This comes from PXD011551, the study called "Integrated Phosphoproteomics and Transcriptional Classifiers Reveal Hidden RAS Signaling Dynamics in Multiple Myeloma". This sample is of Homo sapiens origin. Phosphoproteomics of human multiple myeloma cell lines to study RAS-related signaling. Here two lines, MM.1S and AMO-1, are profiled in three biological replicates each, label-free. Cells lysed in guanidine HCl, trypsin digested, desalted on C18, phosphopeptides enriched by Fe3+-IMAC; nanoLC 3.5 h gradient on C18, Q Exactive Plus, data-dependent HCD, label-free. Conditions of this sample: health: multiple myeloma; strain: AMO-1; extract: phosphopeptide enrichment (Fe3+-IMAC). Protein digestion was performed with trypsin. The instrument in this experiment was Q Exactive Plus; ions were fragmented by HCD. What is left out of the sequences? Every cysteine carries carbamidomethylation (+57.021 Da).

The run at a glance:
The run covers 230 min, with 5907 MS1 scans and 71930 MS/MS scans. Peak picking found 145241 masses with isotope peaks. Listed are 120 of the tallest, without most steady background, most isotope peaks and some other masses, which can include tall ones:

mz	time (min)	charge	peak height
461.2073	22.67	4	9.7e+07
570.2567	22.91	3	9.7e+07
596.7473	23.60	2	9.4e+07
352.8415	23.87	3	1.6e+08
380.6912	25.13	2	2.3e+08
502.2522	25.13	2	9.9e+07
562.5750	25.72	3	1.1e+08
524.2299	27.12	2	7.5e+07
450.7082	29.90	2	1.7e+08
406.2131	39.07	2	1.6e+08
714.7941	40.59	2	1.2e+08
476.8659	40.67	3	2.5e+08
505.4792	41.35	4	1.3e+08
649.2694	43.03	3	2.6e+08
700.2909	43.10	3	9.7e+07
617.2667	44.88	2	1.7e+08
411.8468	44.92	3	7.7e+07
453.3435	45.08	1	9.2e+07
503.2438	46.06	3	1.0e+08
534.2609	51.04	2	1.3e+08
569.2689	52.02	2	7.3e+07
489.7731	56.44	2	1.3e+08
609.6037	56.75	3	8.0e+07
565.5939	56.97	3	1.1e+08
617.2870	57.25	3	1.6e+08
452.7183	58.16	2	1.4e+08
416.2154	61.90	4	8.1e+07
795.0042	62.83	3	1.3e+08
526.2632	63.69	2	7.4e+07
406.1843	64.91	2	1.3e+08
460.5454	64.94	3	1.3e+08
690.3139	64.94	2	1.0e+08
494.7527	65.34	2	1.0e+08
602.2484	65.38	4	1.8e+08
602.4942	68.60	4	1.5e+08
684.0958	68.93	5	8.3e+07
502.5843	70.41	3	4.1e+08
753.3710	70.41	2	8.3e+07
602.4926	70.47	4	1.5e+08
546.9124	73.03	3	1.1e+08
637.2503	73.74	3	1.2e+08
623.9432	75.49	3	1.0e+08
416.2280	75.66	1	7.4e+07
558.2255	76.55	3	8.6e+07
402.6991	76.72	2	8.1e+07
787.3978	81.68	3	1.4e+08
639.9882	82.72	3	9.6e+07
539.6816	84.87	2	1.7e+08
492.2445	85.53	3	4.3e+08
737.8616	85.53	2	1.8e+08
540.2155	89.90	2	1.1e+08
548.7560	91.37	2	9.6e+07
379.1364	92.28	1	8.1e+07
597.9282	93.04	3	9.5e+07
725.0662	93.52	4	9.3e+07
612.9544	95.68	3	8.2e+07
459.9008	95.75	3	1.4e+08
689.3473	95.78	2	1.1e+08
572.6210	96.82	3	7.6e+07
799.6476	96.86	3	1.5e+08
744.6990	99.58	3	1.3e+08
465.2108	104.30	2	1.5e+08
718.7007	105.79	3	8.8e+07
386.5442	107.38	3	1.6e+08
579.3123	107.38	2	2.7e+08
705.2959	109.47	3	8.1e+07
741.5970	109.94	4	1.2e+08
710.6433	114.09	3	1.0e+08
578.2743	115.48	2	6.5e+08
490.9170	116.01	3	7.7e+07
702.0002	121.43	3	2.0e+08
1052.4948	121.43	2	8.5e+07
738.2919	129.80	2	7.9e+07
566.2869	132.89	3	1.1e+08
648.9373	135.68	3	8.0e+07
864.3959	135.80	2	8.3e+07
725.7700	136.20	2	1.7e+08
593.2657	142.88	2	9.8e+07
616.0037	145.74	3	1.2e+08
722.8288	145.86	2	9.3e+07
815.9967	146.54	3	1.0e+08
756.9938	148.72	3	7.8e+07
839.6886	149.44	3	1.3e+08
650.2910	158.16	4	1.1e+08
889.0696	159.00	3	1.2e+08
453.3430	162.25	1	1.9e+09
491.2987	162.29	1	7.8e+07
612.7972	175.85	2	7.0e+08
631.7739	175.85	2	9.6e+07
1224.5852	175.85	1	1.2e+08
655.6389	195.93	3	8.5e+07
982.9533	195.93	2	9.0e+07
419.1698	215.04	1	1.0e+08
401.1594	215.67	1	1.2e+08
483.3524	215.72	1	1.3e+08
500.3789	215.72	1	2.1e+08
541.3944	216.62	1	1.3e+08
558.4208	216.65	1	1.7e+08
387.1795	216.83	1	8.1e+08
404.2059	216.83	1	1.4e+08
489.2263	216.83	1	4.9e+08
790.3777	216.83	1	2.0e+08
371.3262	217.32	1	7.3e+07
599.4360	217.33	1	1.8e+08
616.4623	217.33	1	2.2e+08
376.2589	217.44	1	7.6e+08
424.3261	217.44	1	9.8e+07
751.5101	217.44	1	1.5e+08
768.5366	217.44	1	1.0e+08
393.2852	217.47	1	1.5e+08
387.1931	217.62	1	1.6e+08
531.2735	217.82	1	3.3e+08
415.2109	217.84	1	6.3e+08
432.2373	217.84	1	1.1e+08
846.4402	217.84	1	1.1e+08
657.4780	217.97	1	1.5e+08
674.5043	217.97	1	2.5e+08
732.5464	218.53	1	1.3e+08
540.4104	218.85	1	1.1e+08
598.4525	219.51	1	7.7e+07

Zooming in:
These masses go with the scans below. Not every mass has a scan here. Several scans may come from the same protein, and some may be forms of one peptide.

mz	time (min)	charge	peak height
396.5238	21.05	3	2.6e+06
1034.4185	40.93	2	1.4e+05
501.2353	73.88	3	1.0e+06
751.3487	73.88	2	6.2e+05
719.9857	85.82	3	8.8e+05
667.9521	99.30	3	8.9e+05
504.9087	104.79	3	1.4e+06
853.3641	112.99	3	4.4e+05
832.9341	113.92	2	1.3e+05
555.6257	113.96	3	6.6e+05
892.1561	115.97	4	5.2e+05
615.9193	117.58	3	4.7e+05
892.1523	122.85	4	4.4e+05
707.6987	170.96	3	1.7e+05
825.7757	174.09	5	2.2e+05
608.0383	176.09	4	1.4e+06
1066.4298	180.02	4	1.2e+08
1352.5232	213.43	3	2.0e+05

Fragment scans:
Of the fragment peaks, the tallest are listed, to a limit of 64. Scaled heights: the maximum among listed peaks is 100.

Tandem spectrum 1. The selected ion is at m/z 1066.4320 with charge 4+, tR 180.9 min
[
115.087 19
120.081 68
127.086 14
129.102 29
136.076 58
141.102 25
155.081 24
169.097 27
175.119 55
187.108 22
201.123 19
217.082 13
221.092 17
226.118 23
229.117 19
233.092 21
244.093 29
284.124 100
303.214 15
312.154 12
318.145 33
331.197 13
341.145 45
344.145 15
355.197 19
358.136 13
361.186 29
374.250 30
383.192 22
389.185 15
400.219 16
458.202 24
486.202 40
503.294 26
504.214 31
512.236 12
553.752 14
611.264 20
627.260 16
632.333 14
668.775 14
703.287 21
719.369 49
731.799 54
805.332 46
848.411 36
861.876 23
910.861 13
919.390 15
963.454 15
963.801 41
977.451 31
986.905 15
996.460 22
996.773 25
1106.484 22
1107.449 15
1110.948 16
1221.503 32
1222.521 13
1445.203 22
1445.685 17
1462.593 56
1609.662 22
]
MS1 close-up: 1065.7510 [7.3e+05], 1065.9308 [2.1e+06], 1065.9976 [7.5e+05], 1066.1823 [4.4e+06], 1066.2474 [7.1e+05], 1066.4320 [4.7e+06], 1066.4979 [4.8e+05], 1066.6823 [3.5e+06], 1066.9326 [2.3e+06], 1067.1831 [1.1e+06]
Ranked matches: unknown

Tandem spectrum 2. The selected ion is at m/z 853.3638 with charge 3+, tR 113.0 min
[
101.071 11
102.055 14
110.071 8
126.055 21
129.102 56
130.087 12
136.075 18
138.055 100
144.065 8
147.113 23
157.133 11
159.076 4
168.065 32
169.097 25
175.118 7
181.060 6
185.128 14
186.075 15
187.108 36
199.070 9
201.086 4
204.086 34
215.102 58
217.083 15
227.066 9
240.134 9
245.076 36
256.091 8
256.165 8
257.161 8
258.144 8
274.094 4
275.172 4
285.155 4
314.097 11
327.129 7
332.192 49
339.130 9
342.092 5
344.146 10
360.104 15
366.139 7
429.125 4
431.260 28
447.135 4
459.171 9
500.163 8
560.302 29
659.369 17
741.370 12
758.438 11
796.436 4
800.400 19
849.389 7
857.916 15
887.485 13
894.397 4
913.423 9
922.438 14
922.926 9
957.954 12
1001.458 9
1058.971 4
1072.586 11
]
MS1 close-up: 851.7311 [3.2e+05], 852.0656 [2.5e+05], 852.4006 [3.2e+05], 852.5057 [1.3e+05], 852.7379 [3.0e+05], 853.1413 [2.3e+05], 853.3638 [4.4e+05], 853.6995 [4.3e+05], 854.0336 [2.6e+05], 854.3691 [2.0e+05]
Ranked matches:
#1 VDEDSAEDTQS(+79.97)NDGKEVVEVGQK, probability 65%
#2 VDEDSAEDT(+79.97)QSNDGKEVVEVGQK, probability 30%
From: STE20-like serine/threonine-protein kinase (SLK, Q9H2G2)
Matched peaks under the best match: 101.071 = Imm-Q | 102.055 = Imm-E | 129.102 = y1-18 | 130.087 = y1-17 | 147.113 = y1 | 187.108 = a2 | 215.102 = b2 | 257.161 = y2-18 | 258.144 = y2-17 | 275.172 = y2 | 285.155 = internal VGQ | 332.192 = y3 | 342.092 = internal DED-18 | 344.146 = b3 | 360.104 = internal DED | 431.260 = y4 | 447.135 = internal DEDS | 459.171 = b4 | 560.302 = y5 | 659.369 = y6 | 758.438 = y7 | 800.400 = y15-98^2+ | 849.389 = y15^2+ | 857.916 = y16-98^2+ | 887.485 = y8 | 922.438 = y17-98^2+ | 957.954 = y18-98^2+

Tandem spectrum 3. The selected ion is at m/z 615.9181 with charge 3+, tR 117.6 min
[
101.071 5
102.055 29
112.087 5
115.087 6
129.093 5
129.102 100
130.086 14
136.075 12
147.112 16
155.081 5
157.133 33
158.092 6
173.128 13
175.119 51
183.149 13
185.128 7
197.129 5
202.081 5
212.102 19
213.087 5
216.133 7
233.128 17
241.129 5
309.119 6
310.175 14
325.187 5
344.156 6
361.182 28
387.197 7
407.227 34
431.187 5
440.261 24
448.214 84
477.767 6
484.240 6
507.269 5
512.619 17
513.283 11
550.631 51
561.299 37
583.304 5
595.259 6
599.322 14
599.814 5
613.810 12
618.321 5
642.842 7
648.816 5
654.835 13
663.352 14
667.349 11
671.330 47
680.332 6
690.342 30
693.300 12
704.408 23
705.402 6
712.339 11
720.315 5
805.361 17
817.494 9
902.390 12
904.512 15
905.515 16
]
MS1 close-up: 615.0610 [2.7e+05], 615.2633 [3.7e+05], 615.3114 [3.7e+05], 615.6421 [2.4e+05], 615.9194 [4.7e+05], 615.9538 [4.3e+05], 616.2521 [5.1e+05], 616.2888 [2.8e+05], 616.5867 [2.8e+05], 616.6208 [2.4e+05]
Ranked matches:
#1 AISETEENS(+79.97)DELSGER, probability 40%
#2 AIS(+79.97)ETEENSDELSGER, probability 30%
#3 AISET(+79.97)EENSDELSGER, probability 20%
From: E3 ubiquitin-protein ligase Mdm2 (MDM2, Q00987)
Matched peaks under the best match: 102.055 = Imm-E | 112.087 = Imm-R-17 | 157.133 = a2 | 158.092 = y1-17 | 175.119 = y1 | 185.128 = b2 | 344.156 = y3-17 | 361.182 = y3 | 431.187 = y4-17 | 448.214 = y4 | 484.240 = b5-18 | 561.299 = y5 | 690.342 = y6 | 805.361 = y7

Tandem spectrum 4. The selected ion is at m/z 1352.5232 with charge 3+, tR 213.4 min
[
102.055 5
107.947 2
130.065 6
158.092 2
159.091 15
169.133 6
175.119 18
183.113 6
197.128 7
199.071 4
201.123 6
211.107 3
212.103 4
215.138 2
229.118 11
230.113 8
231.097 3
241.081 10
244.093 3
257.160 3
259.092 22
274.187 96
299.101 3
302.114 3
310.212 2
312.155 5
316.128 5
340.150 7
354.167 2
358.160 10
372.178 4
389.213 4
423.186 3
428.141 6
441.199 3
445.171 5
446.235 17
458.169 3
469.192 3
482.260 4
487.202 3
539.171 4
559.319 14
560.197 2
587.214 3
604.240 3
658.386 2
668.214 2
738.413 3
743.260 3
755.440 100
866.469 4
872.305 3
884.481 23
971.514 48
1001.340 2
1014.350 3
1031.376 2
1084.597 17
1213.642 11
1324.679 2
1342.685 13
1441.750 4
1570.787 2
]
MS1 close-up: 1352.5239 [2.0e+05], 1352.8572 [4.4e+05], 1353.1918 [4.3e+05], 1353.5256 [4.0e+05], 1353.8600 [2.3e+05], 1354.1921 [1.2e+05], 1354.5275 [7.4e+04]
Ranked matches:
#1 GATMNEDS(+79.97)NEEEEES(+79.97)ENDWEEVEELSEPVLGDVR, probability 99%
From: DNA repair protein complementing XP-C cells (XPC, Q01831)
Matched peaks: 102.055 = Imm-E | 158.092 = y1-17 | 159.091 = Imm-W | 169.133 = internal PV-28 | 175.119 = y1 | 183.113 = internal LS-18 | 197.128 = internal PV | 201.123 = internal LS | 211.107 = internal EV-18 | 212.103 = b3-18 | 229.118 = internal EV | 230.113 = b3 | 231.097 = internal EE-28 | 241.081 = internal EE-18 | 244.093 = internal NE | 257.160 = y2-17 | 259.092 = internal EE | 274.187 = y2 | 302.114 = internal DW | 310.212 = internal PVL | 316.128 = internal WE | 340.150 = internal EEV-18 | 354.167 = internal EEL-18 | 358.160 = internal EEV | 372.178 = internal EEL | 389.213 = y3 | 445.171 = internal WEE | 446.235 = y4 | 458.169 = b5-17 | 482.260 = internal PVLGD | 487.202 = internal EEVE | 559.319 = y5 | 560.197 = internal DWEE | 587.214 = b6-17 | 604.240 = b6 | 658.386 = y6 | 738.413 = y7-17 | 755.440 = y7 | 866.469 = y8-18 | 884.481 = y8 | 971.514 = y9 | 1031.376 = b10-98 | 1084.597 = y10 | 1213.642 = y11 | 1324.679 = y12-18 | 1342.685 = y12 | 1441.750 = y13 | 1570.787 = y14

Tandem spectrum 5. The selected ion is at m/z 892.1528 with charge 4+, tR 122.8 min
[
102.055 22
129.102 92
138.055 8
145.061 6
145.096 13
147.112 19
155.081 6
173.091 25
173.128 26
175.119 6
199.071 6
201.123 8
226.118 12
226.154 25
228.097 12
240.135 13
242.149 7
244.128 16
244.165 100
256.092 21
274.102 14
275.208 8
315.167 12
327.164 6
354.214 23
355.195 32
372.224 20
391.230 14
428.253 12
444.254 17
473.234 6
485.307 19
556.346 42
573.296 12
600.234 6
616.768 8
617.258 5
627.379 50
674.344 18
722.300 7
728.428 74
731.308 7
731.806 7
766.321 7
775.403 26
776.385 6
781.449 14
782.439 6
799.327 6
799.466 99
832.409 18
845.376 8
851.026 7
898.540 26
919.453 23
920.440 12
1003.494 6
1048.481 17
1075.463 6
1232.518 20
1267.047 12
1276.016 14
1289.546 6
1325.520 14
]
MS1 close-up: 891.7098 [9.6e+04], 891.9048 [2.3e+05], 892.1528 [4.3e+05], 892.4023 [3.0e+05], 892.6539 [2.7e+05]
Ranked matches:
#1 SSLRETTGSES(+79.97)DGGDSSSTKSEGANGTVATAAIQPK selected as M+2, probability 65%
#2 SSLRETTGSESDGGDS(+79.97)SSTKSEGAN(+0.98)GTVATAAIQPK selected as M+1, probability 25%
From: SH3 domain-containing kinase-binding protein 1 (SH3KBP1, Q96B97)
Matched peaks under the best match: 102.055 = Imm-E | 129.102 = y1-18 | 145.061 = internal GS | 145.096 = internal AT-28 | 147.112 = y1 | 155.081 = internal AT-18 | 173.091 = internal AT | 173.128 = internal SL-28 | 201.123 = internal SL | 226.118 = internal QP | 226.154 = y2-18 | 242.149 = internal IQ | 244.128 = internal ATA | 244.165 = y2 | 256.092 = internal GSE-18 | 274.102 = internal GSE | 315.167 = internal ATAA | 354.214 = y3-18 | 355.195 = y3-17 | 372.224 = y3 | 391.230 = y8-18^2+ | 444.254 = b4 | 485.307 = y4 | 556.346 = y5 | 573.296 = b5 | 616.768 = b12-98^2+ | 627.379 = y6 | 674.344 = b6 | 728.428 = y7 | 731.308 = b15-98^2+ | 731.806 = b15-98^2+ M+1 | 775.403 = b7 | 781.449 = y8-18 | 782.439 = y8-17 | 799.466 = y8 | 832.409 = b8 | 898.540 = y9 | 919.453 = b9 | 1048.481 = b10 | 1232.518 = b12-98 | 1289.546 = b13-98

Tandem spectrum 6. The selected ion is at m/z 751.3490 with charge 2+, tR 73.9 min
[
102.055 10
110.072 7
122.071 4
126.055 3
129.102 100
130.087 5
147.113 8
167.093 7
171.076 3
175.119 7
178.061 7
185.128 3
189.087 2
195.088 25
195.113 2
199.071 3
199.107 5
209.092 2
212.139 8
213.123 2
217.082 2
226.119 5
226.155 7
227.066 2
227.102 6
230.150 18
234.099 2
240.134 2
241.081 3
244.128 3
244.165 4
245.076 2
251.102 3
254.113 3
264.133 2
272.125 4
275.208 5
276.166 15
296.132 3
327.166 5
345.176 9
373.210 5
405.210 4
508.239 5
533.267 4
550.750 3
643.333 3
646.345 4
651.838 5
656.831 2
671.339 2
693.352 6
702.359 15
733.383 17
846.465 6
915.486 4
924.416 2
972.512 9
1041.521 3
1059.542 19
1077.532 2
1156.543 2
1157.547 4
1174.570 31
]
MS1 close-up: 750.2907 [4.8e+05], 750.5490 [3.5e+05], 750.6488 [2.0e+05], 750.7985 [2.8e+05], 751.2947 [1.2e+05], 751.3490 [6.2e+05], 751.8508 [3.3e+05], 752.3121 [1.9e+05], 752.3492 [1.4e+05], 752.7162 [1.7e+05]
Ranked matches:
#1 TKDSGS(+79.97)ISLQETR, probability 95%
#2 TKDS(+79.97)GSISLQETR, probability 5%
From: STE20-like serine/threonine-protein kinase (SLK, Q9H2G2)
Matched peaks under the best match: 102.055 = Imm-E | 175.119 = y1 | 212.139 = b2-18 | 213.123 = b2-17 | 230.150 = b2 | 276.166 = y2 | 327.166 = b3-18 | 345.176 = b3 | 405.210 = y3 | 533.267 = y4 | 646.345 = y5 | 651.838 = y12-98^2+ | 671.339 = b7-98 | 702.359 = prec-98^2+ | 733.383 = y6 | 846.465 = y7 | 915.486 = y8-98 | 972.512 = y9-98 | 1059.542 = y10-98 | 1174.570 = y11-98

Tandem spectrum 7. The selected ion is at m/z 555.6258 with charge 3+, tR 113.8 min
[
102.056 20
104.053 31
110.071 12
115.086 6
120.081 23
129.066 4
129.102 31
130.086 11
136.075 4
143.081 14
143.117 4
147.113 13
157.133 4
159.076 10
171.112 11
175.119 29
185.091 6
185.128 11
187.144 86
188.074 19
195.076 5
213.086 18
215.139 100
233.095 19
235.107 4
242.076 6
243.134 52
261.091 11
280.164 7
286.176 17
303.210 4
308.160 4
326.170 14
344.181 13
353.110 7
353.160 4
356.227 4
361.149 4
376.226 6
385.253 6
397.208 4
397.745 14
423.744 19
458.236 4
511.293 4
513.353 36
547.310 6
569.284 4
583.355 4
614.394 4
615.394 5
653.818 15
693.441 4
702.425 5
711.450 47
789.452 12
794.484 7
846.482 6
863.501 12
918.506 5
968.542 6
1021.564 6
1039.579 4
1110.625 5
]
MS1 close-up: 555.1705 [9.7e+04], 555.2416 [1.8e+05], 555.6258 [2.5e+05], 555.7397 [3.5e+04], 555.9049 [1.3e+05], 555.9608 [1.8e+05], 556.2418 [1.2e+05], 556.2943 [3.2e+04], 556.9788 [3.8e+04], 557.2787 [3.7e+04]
Ranked matches:
#1 IETIAASST(+79.97)PTPIRK, probability 95%
From: Arf-GAP with GTPase, ANK repeat and PH domain-containing protein 3 (AGAP3, Q96P47)
Matched peaks: 102.056 = Imm-E | 129.102 = y1-18 | 130.086 = y1-17 | 147.113 = y1 | 215.139 = a2 | 243.134 = b2 | 286.176 = internal TIA | 303.210 = y2 | 326.170 = b3-18 | 344.181 = b3 | 356.227 = y6^2+ | 397.745 = y7-98^2+ | 513.353 = y4 | 569.284 = y10^2+ | 614.394 = y5 | 693.441 = y6-18 | 711.450 = y6 | 794.484 = y7-98 | 968.542 = y9-98 | 1039.579 = y10-98 | 1110.625 = y11-98

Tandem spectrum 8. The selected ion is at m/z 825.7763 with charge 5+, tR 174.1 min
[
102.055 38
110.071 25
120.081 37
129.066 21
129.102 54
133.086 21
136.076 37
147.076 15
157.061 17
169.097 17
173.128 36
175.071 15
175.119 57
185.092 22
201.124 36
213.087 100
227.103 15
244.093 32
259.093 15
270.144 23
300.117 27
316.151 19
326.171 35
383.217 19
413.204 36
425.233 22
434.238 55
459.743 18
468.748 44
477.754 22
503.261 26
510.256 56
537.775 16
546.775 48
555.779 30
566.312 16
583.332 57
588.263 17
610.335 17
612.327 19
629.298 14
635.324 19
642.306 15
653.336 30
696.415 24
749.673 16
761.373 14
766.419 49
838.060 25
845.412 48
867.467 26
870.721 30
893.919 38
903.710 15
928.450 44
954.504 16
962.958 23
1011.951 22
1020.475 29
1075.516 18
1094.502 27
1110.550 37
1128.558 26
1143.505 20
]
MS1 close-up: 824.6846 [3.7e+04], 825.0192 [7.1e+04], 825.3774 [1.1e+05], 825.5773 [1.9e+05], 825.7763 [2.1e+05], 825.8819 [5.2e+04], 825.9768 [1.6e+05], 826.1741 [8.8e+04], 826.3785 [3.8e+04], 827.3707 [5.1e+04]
Ranked matches:
#1 RPPSQSLTSSSLSSPDIFDS(+79.97)PS(+79.97)PEEDKEEHISLAHR selected as M+2, probability 70%
#2 RPPSQSLTSSSLSS(+79.97)PDIFDSPS(+79.97)PEEDKEEHISLAHR selected as M+2, probability 10%
From: SH3 domain-containing kinase-binding protein 1 (SH3KBP1, Q96B97), if the peptide is right
Matched peaks under the best match: 102.055 = Imm-E | 110.071 = Imm-H | 120.081 = Imm-F | 147.076 = internal SS-28 | 157.061 = internal SS-18 | 173.128 = internal SL-28 | 175.071 = internal SS | 175.119 = y1 | 185.092 = internal PS | 201.124 = internal SL | 213.087 = internal PD | 227.103 = internal PE | 259.093 = internal EE | 300.117 = internal SPD | 326.171 = internal PDI | 383.217 = y3 | 413.204 = internal SPDI | 425.233 = b8-18^2+ | 434.238 = b8^2+ | 468.748 = b9-18^2+ | 477.754 = b9^2+ | 537.775 = y9-17^2+ | 555.779 = b11-18^2+ | 583.332 = y5 | 588.263 = internal PDIFD | 610.335 = y10^2+ | 612.327 = b12-18^2+ | 635.324 = b6-18 | 653.336 = b6 | 696.415 = y6 | 766.419 = b7 | 845.412 = y14^2+ | 867.467 = b8 | 928.450 = y16-98^2+ | 954.504 = b9 | 1011.951 = y17-98^2+ | 1110.550 = b11-18 | 1128.558 = b11

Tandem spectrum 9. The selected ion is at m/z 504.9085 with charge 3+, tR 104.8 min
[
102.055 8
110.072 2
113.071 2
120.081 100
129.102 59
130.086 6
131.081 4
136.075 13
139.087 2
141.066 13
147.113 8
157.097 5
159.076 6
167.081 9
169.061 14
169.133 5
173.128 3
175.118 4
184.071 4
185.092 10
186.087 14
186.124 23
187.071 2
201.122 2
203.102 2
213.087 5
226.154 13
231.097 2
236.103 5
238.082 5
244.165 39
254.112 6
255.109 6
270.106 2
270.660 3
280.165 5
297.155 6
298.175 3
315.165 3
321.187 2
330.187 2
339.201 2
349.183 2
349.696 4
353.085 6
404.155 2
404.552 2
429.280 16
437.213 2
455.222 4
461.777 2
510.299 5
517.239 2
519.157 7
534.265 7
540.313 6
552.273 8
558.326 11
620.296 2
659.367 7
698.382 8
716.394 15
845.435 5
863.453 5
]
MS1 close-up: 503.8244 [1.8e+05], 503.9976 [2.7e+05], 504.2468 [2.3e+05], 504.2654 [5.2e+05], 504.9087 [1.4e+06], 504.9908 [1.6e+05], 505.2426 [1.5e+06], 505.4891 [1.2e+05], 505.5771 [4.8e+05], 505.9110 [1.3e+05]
Ranked matches:
#1 ANS(+79.97)PSLFGTEGKPK, probability 98%
From: SH3 domain-containing kinase-binding protein 1 (SH3KBP1, Q96B97)
Matched peaks: 102.055 = Imm-E | 120.081 = Imm-F | 129.102 = y1-18 | 130.086 = y1-17 | 131.081 = internal GT-28 | 141.066 = internal GT-18 | 147.113 = y1 | 157.097 = internal PS-28 | 159.076 = internal GT | 167.081 = internal PS-18 | 169.061 = b2-17 | 173.128 = internal SL-28 | 185.092 = internal PS | 186.087 = b2 | 186.124 = internal GK | 187.071 = internal EG | 201.122 = internal SL | 203.102 = internal TE-28 | 213.087 = internal TE-18 | 226.154 = y2-18 | 231.097 = internal TE | 244.165 = y2 | 255.109 = b3-98 | 270.660 = y5-18^2+ | 280.165 = internal PSL-18 | 297.155 = internal EGK-18 | 298.175 = internal PSL | 315.165 = internal EGK | 321.187 = y6-18^2+ | 330.187 = y6^2+ | 349.696 = y7-18^2+ | 353.085 = b3 | 429.280 = y4 | 519.157 = b5-18 | 540.313 = y5-18 | 552.273 = b6-98 | 558.326 = y5 | 659.367 = y6 | 698.382 = y7-18 | 716.394 = y7 | 845.435 = y8-18 | 863.453 = y8

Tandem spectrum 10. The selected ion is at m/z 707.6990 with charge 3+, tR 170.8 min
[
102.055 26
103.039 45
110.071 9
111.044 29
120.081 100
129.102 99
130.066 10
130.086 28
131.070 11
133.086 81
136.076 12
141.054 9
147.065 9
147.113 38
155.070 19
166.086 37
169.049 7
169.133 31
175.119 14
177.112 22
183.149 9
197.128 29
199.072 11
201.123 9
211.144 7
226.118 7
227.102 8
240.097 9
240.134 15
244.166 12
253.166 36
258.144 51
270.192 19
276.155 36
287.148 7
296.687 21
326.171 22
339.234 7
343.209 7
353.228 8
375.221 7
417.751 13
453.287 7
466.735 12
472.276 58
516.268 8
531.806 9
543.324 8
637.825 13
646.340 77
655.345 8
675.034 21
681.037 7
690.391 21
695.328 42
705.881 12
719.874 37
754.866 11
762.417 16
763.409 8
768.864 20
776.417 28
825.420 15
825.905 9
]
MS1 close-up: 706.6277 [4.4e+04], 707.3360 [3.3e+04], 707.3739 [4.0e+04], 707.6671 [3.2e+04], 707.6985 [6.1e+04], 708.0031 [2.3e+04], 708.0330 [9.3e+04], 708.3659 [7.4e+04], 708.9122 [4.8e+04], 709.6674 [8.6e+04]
Ranked matches:
#1 LRPRS(+79.97)IEVENDFLPVEK, probability 99%
From: SH3 domain-containing kinase-binding protein 1 (SH3KBP1, Q96B97)
Matched peaks: 102.055 = Imm-E | 120.081 = Imm-F | 129.102 = y1-18 | 130.066 = y2-17^2+ | 130.086 = y1-17 | 147.113 = y1 | 169.133 = internal PV-28 | 175.119 = b3-18^2+ | 183.149 = internal LP-28 | 197.128 = internal PV | 211.144 = internal LP | 253.166 = b2-17 | 258.144 = y2-18 | 270.192 = b2 | 276.155 = y2 | 296.687 = b5-98^2+ | 326.171 = internal PVE | 353.228 = b6-98^2+ | 375.221 = y3 | 417.751 = b7-98^2+ | 466.735 = b7^2+ | 472.276 = y4 | 516.268 = b8^2+ | 531.806 = b9-98^2+ | 646.340 = b11-98^2+ | 675.034 = prec-98^3+ | 695.328 = b11^2+ | 719.874 = b12-98^2+ | 768.864 = b12^2+ | 776.417 = b13-98^2+

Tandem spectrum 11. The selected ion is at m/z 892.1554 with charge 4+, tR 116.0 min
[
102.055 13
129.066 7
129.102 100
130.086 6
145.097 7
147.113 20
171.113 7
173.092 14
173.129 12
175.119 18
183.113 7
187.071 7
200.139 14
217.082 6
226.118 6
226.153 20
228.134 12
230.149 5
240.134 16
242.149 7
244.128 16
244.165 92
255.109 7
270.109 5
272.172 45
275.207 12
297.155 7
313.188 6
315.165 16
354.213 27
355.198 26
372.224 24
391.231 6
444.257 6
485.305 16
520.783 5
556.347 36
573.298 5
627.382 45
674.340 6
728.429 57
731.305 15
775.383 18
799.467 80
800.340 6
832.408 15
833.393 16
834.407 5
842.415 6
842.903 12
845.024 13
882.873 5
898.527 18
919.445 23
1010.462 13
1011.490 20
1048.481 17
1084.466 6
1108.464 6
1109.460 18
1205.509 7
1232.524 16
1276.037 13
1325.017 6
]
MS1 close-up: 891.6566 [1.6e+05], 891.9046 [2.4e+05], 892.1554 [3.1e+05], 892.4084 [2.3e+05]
Ranked matches:
#1 SSLRETTGSES(+79.97)DGGDSSSTKSEGANGTVATAAIQPK selected as M+2, probability 55%
#2 SSLRETTGSES(+79.97)DGGDSSSTKSEGAN(+0.98)GTVATAAIQPK selected as M+1, probability 20%
#3 SSLRETTGSESDGGDS(+79.97)SSTKSEGANGTVATAAIQPK selected as M+2, probability 5%
#4 SSLRETTGSESDGGDSS(+79.97)STKSEGANGTVATAAIQPK selected as M+2, probability 5%
From: SH3 domain-containing kinase-binding protein 1 (SH3KBP1, Q96B97)
Matched peaks under the best match: 102.055 = Imm-E | 129.066 = internal GA | 129.102 = y1-18 | 130.086 = y1-17 | 145.097 = internal AT-28 | 147.113 = y1 | 171.113 = internal VA | 173.092 = internal AT | 187.071 = internal EG | 217.082 = internal SE | 226.118 = internal QP | 226.153 = y2-18 | 230.149 = internal TK | 242.149 = internal IQ | 244.128 = internal ATA | 244.165 = y2 | 313.188 = internal AIQ | 315.165 = internal ATAA | 354.213 = y3-18 | 355.198 = y3-17 | 372.224 = y3 | 391.231 = y8-18^2+ | 444.257 = b4 | 485.305 = y4 | 556.347 = y5 | 573.298 = b5 | 627.382 = y6 | 674.340 = b6 | 728.429 = y7 | 731.305 = b15-98^2+ | 775.383 = b7 | 799.467 = y8 | 832.408 = b8 | 898.527 = y9 | 919.445 = b9 | 1048.481 = b10 | 1084.466 = b22-98^2+ | 1205.509 = b25-98^2+ | 1232.524 = b12-98 | 1325.017 = b27-17^2+

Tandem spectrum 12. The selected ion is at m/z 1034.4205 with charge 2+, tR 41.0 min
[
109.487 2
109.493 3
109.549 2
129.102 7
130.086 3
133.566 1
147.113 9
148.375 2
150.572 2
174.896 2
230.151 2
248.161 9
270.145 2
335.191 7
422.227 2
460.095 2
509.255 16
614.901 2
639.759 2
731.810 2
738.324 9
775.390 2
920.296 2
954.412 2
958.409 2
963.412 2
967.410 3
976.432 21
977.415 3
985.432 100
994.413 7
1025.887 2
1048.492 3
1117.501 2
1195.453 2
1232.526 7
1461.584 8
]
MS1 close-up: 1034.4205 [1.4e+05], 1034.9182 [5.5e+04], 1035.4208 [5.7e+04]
Ranked matches:
#1 SSLRETTGSES(+79.97)DGGDSSSTK, probability 85%
#2 SSLRETTGS(+79.97)ESDGGDSSSTK, probability 5%
From: SH3 domain-containing kinase-binding protein 1 (SH3KBP1, Q96B97)
Matched peaks under the best match: 129.102 = y1-18 | 130.086 = y1-17 | 147.113 = y1 | 230.151 = y2-18 | 248.161 = y2 | 270.145 = b3-18 | 335.191 = y3 | 422.227 = y4 | 509.255 = y5 | 738.324 = y8 | 775.390 = b7 | 985.432 = prec-98^2+ | 1048.492 = b10 | 1117.501 = b11-98 | 1195.453 = y13-98 | 1232.526 = b12-98 | 1461.584 = b15-98

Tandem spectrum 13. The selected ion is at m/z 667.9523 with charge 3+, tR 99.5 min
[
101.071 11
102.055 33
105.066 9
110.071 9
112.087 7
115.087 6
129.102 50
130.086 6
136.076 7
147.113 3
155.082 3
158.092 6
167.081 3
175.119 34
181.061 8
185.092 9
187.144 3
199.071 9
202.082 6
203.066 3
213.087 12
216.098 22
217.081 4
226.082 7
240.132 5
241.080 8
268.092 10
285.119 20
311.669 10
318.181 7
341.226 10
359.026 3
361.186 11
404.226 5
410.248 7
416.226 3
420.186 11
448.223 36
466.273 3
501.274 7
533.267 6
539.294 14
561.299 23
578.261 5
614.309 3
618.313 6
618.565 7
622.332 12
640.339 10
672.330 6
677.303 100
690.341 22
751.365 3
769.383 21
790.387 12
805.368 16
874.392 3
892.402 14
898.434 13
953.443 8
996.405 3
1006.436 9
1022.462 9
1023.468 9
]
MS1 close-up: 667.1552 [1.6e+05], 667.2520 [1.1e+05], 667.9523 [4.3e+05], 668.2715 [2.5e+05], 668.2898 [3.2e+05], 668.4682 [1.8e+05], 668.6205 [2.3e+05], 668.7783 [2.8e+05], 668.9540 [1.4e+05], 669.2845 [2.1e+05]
Ranked matches:
#1 RAIS(+79.97)ETEENSDELSGER, probability 90%
#2 RAISET(+79.97)EENSDELSGER, probability 10%
From: E3 ubiquitin-protein ligase Mdm2 (MDM2, Q00987)
Matched peaks under the best match: 102.055 = Imm-E | 112.087 = Imm-R-17 | 158.092 = y1-17 | 175.119 = y1 | 216.098 = y4-17^2+ | 341.226 = b3 | 361.186 = y3 | 410.248 = b4-98 | 539.294 = b5-98 | 561.299 = y5 | 640.339 = b6-98 | 672.330 = y6-18 | 690.341 = y6 | 769.383 = b7-98 | 805.368 = y7 | 874.392 = y8-18 | 892.402 = y8 | 898.434 = b8-98 | 996.405 = b8 | 1006.436 = y9

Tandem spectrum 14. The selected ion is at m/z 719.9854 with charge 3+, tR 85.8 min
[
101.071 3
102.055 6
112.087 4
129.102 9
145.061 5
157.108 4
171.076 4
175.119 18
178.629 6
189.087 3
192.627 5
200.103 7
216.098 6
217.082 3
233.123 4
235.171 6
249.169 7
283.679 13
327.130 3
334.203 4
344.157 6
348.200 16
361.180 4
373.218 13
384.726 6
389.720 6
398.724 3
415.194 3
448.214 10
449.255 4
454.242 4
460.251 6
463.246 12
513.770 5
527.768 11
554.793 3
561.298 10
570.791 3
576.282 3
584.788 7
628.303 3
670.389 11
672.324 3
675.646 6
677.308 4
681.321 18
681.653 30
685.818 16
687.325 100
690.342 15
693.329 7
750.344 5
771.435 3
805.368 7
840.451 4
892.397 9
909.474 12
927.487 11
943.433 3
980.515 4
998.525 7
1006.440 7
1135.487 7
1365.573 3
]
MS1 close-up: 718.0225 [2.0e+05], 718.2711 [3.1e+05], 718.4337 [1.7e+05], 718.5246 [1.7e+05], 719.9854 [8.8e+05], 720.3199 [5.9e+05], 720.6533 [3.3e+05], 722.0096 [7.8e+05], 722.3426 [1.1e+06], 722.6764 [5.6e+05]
Against scan 13, the neutral mass is about 156.10 Da heavier. Shared peaks include scan 13's y1, y3, y5, y6, y7, y8 and y9.
Ranked matches:
#1 RRAIS(+79.97)ETEENSDELSGER, probability 99%
From: E3 ubiquitin-protein ligase Mdm2 (MDM2, Q00987)
Matched peaks: 102.055 = Imm-E | 112.087 = Imm-R-17 | 145.061 = internal SG | 157.108 = b2^2+ | 175.119 = y1 | 192.627 = b3^2+ | 216.098 = y4-17^2+ | 249.169 = b4^2+ | 283.679 = b5-98^2+ | 344.157 = y3-17 | 348.200 = b6-98^2+ | 361.180 = y3 | 398.724 = b7-98^2+ | 448.214 = y4 | 463.246 = b8-98^2+ | 527.768 = b9-98^2+ | 561.298 = y5 | 584.788 = b10-98^2+ | 628.303 = b11-98^2+ | 672.324 = y6-18 | 685.818 = b12-98^2+ | 687.325 = prec-98^3+ | 690.342 = y6 | 750.344 = b13-98^2+ | 805.368 = y7 | 892.397 = y8 | 943.433 = b17-98^2+ | 1006.440 = y9 | 1135.487 = y10 | 1365.573 = y12

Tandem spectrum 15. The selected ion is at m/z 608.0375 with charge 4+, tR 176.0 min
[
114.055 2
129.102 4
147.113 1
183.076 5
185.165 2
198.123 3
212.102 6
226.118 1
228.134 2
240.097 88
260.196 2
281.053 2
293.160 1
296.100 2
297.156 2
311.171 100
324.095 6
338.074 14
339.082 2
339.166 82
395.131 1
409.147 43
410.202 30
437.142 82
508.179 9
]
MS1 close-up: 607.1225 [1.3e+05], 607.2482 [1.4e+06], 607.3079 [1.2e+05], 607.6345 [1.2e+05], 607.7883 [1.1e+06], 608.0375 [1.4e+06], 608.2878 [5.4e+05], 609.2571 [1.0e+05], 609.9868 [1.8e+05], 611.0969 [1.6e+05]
Ranked matches: no confident match

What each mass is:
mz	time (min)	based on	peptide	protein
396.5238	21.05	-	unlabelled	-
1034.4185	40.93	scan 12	SSLRETTGSES(+79.97)DGGDSSSTK (site uncertain)	SH3KBP1
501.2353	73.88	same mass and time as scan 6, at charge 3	TKDSGS(+79.97)ISLQETR (site uncertain)	SLK
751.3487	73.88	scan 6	TKDSGS(+79.97)ISLQETR (site uncertain)	SLK
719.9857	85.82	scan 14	RRAIS(+79.97)ETEENSDELSGER	MDM2
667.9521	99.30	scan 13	RAIS(+79.97)ETEENSDELSGER (site uncertain)	MDM2
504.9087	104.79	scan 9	ANS(+79.97)PSLFGTEGKPK	SH3KBP1
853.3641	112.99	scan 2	VDEDSAEDTQS(+79.97)NDGKEVVEVGQK (site uncertain)	SLK
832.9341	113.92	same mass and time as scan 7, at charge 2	IETIAASST(+79.97)PTPIRK	AGAP3
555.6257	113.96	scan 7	IETIAASST(+79.97)PTPIRK	AGAP3
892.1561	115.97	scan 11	SSLRETTGSES(+79.97)DGGDSSSTKSEGANGTVATAAIQPK selected as M+2 (modification uncertain)	SH3KBP1
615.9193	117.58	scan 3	AISETEENS(+79.97)DELSGER (site uncertain)	MDM2
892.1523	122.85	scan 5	SSLRETTGSES(+79.97)DGGDSSSTKSEGANGTVATAAIQPK selected as M+2 (modification uncertain)	SH3KBP1
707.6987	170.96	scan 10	LRPRS(+79.97)IEVENDFLPVEK	SH3KBP1
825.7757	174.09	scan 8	RPPSQSLTSSSLSSPDIFDS(+79.97)PS(+79.97)PEEDKEEHISLAHR selected as M+2 (uncertain)	SH3KBP1, if the peptide is right
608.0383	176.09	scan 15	unlabelled	-
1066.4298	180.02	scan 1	unlabelled	-
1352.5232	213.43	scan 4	GATMNEDS(+79.97)NEEEEES(+79.97)ENDWEEVEELSEPVLGDVR	XPC

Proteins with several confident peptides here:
- Scans 2 and 6: 2 peptides of STE20-like serine/threonine-protein kinase (SLK, Q9H2G2). These scans cover residues 561-583 and 774-786 of its 1235 residues.
- Scans 3, 13 and 14: 3 peptides of E3 ubiquitin-protein ligase Mdm2 (MDM2, Q00987). These scans cover residues 162-179 of its 491 residues.
- Scans 5, 9, 10, 11 and 12: 4 peptides of SH3 domain-containing kinase-binding protein 1 (SH3KBP1, Q96B97). These scans cover residues 173-208, 226-242 and 585-598 of its 665 residues. Scan 8 may belong here too.